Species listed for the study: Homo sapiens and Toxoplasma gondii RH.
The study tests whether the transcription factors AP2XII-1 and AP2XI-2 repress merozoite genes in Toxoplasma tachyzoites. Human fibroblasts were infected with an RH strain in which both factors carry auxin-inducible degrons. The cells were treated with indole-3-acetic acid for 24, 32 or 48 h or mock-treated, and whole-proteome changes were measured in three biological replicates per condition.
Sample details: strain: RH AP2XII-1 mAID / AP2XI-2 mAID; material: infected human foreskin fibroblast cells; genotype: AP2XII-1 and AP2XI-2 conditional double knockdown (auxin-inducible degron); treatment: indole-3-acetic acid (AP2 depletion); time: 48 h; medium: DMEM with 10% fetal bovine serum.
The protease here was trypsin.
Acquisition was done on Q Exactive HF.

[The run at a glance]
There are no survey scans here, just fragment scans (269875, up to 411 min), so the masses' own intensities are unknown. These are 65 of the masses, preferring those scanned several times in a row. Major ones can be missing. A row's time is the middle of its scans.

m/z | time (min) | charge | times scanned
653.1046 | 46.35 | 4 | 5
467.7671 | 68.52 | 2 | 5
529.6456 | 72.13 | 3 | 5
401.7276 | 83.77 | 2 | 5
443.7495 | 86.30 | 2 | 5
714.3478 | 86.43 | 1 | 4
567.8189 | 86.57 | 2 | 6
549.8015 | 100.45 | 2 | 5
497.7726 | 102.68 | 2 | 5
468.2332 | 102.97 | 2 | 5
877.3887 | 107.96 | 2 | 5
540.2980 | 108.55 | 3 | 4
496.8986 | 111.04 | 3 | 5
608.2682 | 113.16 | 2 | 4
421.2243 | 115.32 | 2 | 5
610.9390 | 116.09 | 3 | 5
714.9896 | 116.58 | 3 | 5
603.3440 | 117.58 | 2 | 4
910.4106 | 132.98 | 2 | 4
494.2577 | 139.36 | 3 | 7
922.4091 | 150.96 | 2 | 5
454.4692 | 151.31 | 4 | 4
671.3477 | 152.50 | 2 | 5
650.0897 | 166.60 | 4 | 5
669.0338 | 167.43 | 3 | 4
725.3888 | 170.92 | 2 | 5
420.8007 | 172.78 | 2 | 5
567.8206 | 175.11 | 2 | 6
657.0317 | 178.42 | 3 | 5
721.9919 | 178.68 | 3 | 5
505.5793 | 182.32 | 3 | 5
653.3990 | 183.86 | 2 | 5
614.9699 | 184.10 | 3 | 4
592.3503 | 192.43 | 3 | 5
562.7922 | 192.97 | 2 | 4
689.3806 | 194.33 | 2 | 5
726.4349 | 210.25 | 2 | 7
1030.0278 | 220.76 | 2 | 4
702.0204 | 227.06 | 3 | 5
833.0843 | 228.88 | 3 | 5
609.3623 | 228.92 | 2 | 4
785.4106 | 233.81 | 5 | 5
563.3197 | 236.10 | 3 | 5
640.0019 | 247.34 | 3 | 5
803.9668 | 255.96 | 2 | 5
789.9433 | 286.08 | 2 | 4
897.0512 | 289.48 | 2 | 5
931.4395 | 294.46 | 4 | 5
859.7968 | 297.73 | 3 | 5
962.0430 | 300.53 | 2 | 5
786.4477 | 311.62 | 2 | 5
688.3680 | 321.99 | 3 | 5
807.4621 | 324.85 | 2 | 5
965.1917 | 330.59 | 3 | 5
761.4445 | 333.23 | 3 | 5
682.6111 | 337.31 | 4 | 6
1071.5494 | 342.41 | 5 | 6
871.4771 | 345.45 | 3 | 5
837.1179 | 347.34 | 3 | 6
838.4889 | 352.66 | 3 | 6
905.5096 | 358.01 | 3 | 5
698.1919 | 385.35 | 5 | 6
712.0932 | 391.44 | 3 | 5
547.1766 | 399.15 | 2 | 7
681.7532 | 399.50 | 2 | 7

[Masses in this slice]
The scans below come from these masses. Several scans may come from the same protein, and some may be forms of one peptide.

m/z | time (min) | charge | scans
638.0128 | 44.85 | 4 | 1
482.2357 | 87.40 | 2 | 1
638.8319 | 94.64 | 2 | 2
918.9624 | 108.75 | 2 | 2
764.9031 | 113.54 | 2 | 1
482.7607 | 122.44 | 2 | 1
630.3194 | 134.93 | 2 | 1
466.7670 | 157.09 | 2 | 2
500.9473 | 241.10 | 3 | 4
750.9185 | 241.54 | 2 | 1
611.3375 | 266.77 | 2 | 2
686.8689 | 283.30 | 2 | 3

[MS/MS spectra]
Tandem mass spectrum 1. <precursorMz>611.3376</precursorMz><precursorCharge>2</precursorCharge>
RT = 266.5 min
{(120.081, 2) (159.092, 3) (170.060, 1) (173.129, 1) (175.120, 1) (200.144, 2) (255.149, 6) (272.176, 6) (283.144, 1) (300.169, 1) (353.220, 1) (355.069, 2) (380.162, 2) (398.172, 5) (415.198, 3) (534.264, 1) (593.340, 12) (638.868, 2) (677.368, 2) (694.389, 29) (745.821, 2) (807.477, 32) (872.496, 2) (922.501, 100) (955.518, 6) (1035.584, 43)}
Peptide: WLDITGFLTR, confident, 99%
Fragment assignments: Imm-F (120.081), Imm-W (159.092), y1 (175.120), a2 (272.176), b2 (300.169), b3 (415.198), y5 (593.340), y6-NH3 (677.368), y6 (694.389), y7 (807.477), y8 (922.501), y9 (1035.584)

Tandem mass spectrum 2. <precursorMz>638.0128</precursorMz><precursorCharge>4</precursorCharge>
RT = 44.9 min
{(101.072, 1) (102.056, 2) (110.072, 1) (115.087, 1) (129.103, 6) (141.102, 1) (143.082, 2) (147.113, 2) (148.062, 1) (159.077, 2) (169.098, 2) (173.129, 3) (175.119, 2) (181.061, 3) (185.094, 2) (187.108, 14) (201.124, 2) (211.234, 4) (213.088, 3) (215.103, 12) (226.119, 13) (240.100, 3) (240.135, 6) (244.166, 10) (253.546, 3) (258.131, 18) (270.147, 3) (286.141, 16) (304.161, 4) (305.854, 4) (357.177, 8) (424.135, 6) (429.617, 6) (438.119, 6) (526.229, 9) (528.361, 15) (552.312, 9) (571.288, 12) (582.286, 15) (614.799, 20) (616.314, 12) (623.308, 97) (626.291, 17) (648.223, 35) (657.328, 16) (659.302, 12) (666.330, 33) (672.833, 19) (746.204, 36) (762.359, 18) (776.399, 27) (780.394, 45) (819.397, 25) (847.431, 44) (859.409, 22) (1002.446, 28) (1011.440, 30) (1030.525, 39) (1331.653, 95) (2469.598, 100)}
Peptide: not identified
Several fragments fit a peptide of similar m/z: DVAAPQPATSQASQQSAQK, 3+, precursor 638.32. Ions: y1 (147.113), b2 (215.103), b3 (286.141), b4 (357.177), b6 (582.286), y8 (847.431), y13 (1331.653)

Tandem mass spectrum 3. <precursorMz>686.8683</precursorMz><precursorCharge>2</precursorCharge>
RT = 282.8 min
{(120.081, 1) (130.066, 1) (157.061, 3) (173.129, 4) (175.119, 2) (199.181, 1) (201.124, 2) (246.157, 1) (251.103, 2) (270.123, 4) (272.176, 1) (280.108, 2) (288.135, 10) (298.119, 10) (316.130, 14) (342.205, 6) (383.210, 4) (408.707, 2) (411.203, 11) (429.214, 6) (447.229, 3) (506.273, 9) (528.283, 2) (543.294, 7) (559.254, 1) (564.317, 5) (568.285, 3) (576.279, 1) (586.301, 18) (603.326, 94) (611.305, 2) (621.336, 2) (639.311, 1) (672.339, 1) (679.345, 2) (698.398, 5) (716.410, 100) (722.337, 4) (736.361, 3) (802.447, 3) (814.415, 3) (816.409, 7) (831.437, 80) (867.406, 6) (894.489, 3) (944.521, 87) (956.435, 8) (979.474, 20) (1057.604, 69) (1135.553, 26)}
Peptide: EWLLDLPPFSR, confident, 99%
Fragment assignments: Imm-F (120.081), y1 (175.119), a2 (288.135), b2-H2O (298.119), b2 (316.130), internal LLD (342.205), b3-H2O (411.203), b3 (429.214), y4 (506.273), internal WLLD (528.283), y5-NH3 (586.301), y5 (603.326), b5-H2O (639.311), y6-H2O (698.398), y6 (716.410), y7-NH3 (814.415), y7 (831.437), y8 (944.521), y9 (1057.604)

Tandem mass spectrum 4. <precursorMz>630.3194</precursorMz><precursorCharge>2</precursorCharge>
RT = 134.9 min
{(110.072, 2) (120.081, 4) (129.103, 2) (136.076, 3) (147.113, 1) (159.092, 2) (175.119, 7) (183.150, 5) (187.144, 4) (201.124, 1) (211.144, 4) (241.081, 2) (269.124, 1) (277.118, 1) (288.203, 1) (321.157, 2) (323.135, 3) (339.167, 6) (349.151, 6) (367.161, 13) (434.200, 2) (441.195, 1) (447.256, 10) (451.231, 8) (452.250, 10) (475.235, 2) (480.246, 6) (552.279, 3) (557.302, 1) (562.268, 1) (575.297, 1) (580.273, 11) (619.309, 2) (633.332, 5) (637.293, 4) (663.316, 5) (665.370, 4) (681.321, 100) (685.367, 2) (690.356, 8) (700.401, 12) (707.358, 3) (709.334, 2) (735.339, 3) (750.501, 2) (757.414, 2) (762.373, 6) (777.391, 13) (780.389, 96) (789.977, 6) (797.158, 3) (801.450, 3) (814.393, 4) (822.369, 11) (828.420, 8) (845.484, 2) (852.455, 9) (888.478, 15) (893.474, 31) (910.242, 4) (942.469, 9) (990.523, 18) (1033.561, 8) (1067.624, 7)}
Peptide: [Gln->pyro-Glu]-QGTPLVTEFER, confident, 99%
Fragment assignments: Imm-F (120.081), y1 (175.119), internal PL-CO (183.150), internal VT (201.124), internal PL (211.144), internal EF (277.118), a4 (339.167), b4-H2O (349.151), b4 (367.161), y3-NH3 (434.200), y3 (451.231), a5 (452.250), b5 (480.246), y4-H2O (562.268), y4 (580.273), y5-H2O (663.316), y5 (681.321), y6-H2O (762.373), y6 (780.389), y7 (893.474), y8 (990.523)

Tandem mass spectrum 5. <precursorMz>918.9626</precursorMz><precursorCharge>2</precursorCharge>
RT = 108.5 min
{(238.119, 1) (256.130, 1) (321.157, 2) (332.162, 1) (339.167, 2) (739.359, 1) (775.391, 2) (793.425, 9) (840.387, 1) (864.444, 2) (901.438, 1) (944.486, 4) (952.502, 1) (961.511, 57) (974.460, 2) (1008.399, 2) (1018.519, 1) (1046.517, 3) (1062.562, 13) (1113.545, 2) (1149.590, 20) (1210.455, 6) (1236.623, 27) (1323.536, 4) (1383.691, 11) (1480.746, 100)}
Peptide: GPTTPFSSTPAPYSAISR, confident, 99%
Fragment assignments: b3-H2O (238.119), b3 (256.130), internal PFS (332.162), b4-H2O (339.167), y7 (793.425), y9-NH3 (944.486), y9 (961.511), y10 (1062.562), y11 (1149.590), y12 (1236.623), y13 (1383.691), y14 (1480.746)

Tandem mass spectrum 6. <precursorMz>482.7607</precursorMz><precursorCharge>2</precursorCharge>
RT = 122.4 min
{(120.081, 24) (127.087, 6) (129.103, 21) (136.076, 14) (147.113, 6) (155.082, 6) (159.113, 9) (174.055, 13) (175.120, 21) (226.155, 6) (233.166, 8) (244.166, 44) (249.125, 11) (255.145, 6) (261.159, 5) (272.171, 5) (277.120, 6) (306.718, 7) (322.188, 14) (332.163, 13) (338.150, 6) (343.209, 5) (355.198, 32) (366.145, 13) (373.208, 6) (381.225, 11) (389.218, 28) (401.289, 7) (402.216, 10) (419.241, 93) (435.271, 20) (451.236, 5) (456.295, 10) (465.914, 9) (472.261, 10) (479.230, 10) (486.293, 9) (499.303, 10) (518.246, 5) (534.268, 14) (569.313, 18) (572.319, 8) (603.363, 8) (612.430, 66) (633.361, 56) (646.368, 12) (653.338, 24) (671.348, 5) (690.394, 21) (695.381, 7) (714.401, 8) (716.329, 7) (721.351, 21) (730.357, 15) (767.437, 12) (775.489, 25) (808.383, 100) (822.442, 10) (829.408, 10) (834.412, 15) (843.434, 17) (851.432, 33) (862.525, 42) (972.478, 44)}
Peptide: LW[Dioxidation]FIEPK, probable, 90%
Fragment assignments: Imm-F (120.081), y1-H2O (129.103), y1 (147.113), y2-H2O (226.155), y2 (244.166), b2 (332.163), y3-H2O (355.198), y3 (373.208), a3 (451.236), b3 (479.230), y4 (486.293), y5 (633.361), b5 (721.351), y6-NH3 (834.412), y6 (851.432)

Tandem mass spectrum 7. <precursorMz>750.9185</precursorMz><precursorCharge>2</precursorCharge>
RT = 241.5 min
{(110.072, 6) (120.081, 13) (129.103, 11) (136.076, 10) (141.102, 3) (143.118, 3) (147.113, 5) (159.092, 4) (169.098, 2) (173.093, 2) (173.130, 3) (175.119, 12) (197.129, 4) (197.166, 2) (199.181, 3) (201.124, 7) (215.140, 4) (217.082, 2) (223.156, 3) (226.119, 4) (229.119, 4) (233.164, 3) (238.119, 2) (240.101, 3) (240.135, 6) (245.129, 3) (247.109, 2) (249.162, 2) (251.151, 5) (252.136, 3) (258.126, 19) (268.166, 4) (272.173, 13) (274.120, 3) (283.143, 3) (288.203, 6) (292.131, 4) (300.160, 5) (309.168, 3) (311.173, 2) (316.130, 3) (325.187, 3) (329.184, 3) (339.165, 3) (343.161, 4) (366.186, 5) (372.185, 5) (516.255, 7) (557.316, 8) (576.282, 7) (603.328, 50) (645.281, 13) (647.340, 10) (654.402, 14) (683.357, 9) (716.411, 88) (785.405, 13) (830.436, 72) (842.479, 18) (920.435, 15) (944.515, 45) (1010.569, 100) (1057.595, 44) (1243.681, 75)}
Compared with scan 3, this peptide measures about 128.10 Da heavier. Recurring here: that scan's y1, y5, y6, y8 and y9. Shifted by that mass: scan 3's b3 to 557.316 (b4 here).
Peptide: KEWLLDLPPFSR, confident, 98%
Fragment assignments: Imm-F (120.081), Imm-W (159.092), y1 (175.119), internal LD-CO (201.124), internal LD (229.119), b2-H2O (240.135), y2-NH3 (245.129), internal EW (316.130), b4 (557.316), y5 (603.328), y6 (716.411), b6 (785.405), y8 (944.515), y9 (1057.595), y10 (1243.681)

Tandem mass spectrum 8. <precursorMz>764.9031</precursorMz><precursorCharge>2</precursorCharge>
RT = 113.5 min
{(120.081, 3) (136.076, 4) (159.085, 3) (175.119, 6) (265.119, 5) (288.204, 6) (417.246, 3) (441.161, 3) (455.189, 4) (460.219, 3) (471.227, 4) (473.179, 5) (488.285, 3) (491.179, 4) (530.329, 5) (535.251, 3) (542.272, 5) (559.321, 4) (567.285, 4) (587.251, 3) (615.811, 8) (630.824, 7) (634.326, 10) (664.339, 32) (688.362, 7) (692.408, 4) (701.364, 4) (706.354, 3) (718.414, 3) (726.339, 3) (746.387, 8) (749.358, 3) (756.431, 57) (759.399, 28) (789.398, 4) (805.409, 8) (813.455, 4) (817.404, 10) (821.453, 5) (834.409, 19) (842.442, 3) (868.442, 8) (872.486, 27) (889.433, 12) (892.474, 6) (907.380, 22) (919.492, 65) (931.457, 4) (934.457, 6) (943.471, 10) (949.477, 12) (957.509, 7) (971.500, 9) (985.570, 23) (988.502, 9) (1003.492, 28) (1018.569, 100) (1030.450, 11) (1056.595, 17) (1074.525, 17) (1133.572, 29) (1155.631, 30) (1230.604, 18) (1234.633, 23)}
Peptide: DATNAALLAEAAQAAK, probable, 90%
Fragment assignments: y4 (417.246), b5-H2O (455.189), y5 (488.285), y6 (559.321), y7 (688.362), y8 (759.399), y9 (872.486), y10 (985.570)
Probably co-isolated: EYTDVYPEIIER, 2+, precursor 763.87. Ions: y1 (175.119), y4 (530.329), y6 (756.431), y7 (919.492), y10 (1234.633)

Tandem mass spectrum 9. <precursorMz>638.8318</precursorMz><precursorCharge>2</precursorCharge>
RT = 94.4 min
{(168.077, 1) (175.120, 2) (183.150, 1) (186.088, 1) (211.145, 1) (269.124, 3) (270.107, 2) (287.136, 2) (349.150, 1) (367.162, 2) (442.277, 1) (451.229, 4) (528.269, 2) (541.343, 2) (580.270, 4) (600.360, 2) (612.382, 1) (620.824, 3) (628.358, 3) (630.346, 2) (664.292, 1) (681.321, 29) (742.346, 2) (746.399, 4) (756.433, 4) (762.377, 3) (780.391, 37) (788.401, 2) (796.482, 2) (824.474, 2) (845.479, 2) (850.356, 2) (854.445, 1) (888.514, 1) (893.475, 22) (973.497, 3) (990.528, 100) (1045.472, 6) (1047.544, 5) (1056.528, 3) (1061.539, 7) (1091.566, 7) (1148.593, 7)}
Against scan 4, the neutral mass is about 17.02 Da heavier. The peaks in common include that scan's y1, y3, y4, y5, y6, y7 and y8.
Peptide: QGTPLVTEFER, confident, 99%
Fragment assignments: b2-H2O (168.077), y1 (175.120), internal PL-CO (183.150), b2 (186.088), internal PL (211.145), b3-H2O (269.124), b3-NH3 (270.107), b3 (287.136), b4-NH3 (367.162), y3 (451.229), y4 (580.270), y5-NH3 (664.292), y5 (681.321), y6-H2O (762.377), y6 (780.391), y7 (893.475), b9 (973.497), y8 (990.528), y9 (1091.566), y10 (1148.593)
Probably co-isolated: HLYNVDSTDLGSAVAPVR, 3+, precursor 638.66. Ions: y4 (442.277), y5 (541.343), y6 (612.382), y8 (756.433)

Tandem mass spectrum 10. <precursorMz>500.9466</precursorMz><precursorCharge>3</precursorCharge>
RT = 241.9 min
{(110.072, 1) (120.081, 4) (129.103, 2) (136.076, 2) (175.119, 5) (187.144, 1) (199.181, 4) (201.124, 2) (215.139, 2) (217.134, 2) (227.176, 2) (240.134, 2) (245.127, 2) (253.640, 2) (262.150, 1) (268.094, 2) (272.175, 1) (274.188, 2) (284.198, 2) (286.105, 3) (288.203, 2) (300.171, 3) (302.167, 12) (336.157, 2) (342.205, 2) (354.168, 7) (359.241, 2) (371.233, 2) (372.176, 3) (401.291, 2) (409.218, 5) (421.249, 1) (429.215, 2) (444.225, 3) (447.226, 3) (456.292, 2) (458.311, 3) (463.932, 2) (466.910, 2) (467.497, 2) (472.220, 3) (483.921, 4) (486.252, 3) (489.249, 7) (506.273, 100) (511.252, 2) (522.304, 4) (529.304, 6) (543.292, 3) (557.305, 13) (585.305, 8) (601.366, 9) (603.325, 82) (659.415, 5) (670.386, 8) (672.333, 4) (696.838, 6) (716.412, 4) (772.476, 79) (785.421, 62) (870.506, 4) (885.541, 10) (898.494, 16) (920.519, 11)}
The same neutral mass as scan 7, at another charge and at about the same time. Shared peaks include that scan's b4, b6, y1, y5 and y6.
Peptide: KEWLLDLPPFSR, confident, 99%
Fragment assignments: Imm-F (120.081), y1 (175.119), internal LL-CO (199.181), internal LL (227.176), b2-H2O (240.134), y2-NH3 (245.127), y4++ (253.640), y2 (262.150), internal WL-CO (272.175), internal WL (300.171), y5++ (302.167), internal LLD (342.205), y3 (409.218), internal EWL (429.215), b3 (444.225), y4-NH3 (489.249), y4 (506.273), y9++ (529.304), b4 (557.305), y5 (603.325), b5 (670.386), y6 (716.412), b6 (785.421), a7 (870.506), b7 (898.494)

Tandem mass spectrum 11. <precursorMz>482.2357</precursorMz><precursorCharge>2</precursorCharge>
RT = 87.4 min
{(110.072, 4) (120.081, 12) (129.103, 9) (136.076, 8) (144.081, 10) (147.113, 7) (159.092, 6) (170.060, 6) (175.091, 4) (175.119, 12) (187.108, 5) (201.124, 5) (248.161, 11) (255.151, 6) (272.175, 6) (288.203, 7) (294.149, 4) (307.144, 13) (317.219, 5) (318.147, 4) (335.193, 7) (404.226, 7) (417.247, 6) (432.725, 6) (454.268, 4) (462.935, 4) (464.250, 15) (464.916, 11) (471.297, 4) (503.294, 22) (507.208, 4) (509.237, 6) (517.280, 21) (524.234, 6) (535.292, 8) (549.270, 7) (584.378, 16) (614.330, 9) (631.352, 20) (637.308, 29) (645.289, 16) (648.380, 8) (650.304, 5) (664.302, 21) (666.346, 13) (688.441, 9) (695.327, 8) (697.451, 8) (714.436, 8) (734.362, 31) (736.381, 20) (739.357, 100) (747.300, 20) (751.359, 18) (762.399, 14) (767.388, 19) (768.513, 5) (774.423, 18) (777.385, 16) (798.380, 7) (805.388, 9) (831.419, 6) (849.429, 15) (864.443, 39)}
Peptide: WLDLEC[Carbamidomethyl]K, probable, 90%
Fragment assignments: y1-H2O (129.103), y1 (147.113), Imm-W (159.092), a2 (272.175), y2 (307.144), y4 (549.270), y5 (664.302), y6 (777.385)

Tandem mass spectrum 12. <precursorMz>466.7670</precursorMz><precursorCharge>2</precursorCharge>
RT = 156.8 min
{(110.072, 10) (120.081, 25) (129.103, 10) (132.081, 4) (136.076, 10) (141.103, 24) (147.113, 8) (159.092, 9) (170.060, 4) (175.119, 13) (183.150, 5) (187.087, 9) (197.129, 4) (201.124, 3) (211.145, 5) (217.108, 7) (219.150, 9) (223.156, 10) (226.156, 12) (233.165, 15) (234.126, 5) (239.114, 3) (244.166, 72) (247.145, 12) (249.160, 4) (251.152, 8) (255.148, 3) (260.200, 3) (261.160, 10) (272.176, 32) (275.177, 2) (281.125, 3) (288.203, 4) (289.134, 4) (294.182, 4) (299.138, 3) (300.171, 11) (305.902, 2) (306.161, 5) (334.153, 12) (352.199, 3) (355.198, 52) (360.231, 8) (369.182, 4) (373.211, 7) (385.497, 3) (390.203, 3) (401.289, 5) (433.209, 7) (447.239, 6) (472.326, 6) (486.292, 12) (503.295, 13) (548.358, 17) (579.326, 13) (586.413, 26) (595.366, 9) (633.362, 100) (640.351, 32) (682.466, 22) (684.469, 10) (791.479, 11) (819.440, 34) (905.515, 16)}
Against scan 6, the neutral mass is about 31.99 Da lighter. The peaks in common include scan 6's y1, y2, y3, y4 and y5. Shifted by that mass: that scan's b2 to 300.171, b3 to 447.239, y6 to 819.440.
Peptide: LWFIEPK, confident, 99%
Fragment assignments: Imm-F (120.081), y1-H2O (129.103), y1 (147.113), Imm-W (159.092), y2-H2O (226.156), internal FI-CO (233.165), y2 (244.166), internal FI (261.160), a2 (272.176), b2 (300.171), internal WF-CO (306.161), internal WF (334.153), y3-H2O (355.198), y3 (373.211), internal FIE (390.203), b3 (447.239), y4 (486.292), y5 (633.362), y6 (819.440)

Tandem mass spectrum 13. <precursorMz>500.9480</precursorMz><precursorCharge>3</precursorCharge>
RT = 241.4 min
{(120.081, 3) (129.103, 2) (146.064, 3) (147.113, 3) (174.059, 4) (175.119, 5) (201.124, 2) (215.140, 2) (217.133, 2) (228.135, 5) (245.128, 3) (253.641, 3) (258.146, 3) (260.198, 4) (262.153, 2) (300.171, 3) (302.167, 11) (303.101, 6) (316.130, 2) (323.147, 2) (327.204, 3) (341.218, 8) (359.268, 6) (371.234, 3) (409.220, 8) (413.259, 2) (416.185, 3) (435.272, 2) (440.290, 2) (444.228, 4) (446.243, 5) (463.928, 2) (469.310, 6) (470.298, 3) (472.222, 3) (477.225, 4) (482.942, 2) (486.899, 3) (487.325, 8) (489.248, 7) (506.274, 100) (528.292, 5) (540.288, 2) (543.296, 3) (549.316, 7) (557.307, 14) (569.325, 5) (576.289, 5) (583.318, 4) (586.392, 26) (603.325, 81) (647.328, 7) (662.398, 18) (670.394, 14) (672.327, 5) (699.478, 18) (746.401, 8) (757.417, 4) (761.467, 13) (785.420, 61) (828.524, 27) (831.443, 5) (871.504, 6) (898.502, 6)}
The same neutral mass as scan 7, at another charge and at about the same time. Recurring here: scan 7's b4, b6, y1 and y5.
Peptide: KEWLLDLPPFSR, confident, 99%
Fragment assignments: Imm-F (120.081), y1 (175.119), y2-NH3 (245.128), y4++ (253.641), b2 (258.146), y2 (262.153), internal WL (300.171), y5++ (302.167), internal EW (316.130), y3 (409.220), b3 (444.228), y4-NH3 (489.248), y4 (506.274), b4-NH3 (540.288), b4 (557.307), y5 (603.325), b5 (670.394), b6 (785.420), y7 (831.443), b7 (898.502)

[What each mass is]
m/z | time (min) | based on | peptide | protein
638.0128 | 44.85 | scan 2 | unknown | -
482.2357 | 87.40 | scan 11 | WLDLEC[Carbamidomethyl]K | Uncharacterized protein (A0A7J6K249)
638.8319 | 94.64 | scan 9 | QGTPLVTEFER | Uncharacterized protein (A0A7J6K249)
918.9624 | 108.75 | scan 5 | GPTTPFSSTPAPYSAISR | Uncharacterized protein (A0A7J6K249)
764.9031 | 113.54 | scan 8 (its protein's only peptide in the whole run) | DATNAALLAEAAQAAK | Macro domain-containing protein (A0A0F7V1S4) (rests on one peptide)
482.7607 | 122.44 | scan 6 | LW[Dioxidation]FIEPK | Uncharacterized protein (A0A7J6K249)
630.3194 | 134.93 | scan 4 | [Gln->pyro-Glu]-QGTPLVTEFER | Uncharacterized protein (A0A7J6K249)
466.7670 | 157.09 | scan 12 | LWFIEPK | Uncharacterized protein (A0A7J6K249)
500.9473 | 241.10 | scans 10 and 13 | KEWLLDLPPFSR | Uncharacterized protein (A0A7J6K249)
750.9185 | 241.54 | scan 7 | KEWLLDLPPFSR | Uncharacterized protein (A0A7J6K249)
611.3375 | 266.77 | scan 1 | WLDITGFLTR | Uncharacterized protein (A0A7J6K249)
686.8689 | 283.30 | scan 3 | EWLLDLPPFSR | Uncharacterized protein (A0A7J6K249)

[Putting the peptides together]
- Scans 1, 3, 4, 5, 6, 7, 9, 10, 11, 12 and 13: 7 peptides of Uncharacterized protein (TGRH88_067080, A0A7J6K249, Toxoplasma gondii). These scans cover residues 32-49, 73-82, 87-109, 165-171 and 179-185 of its 220 residues.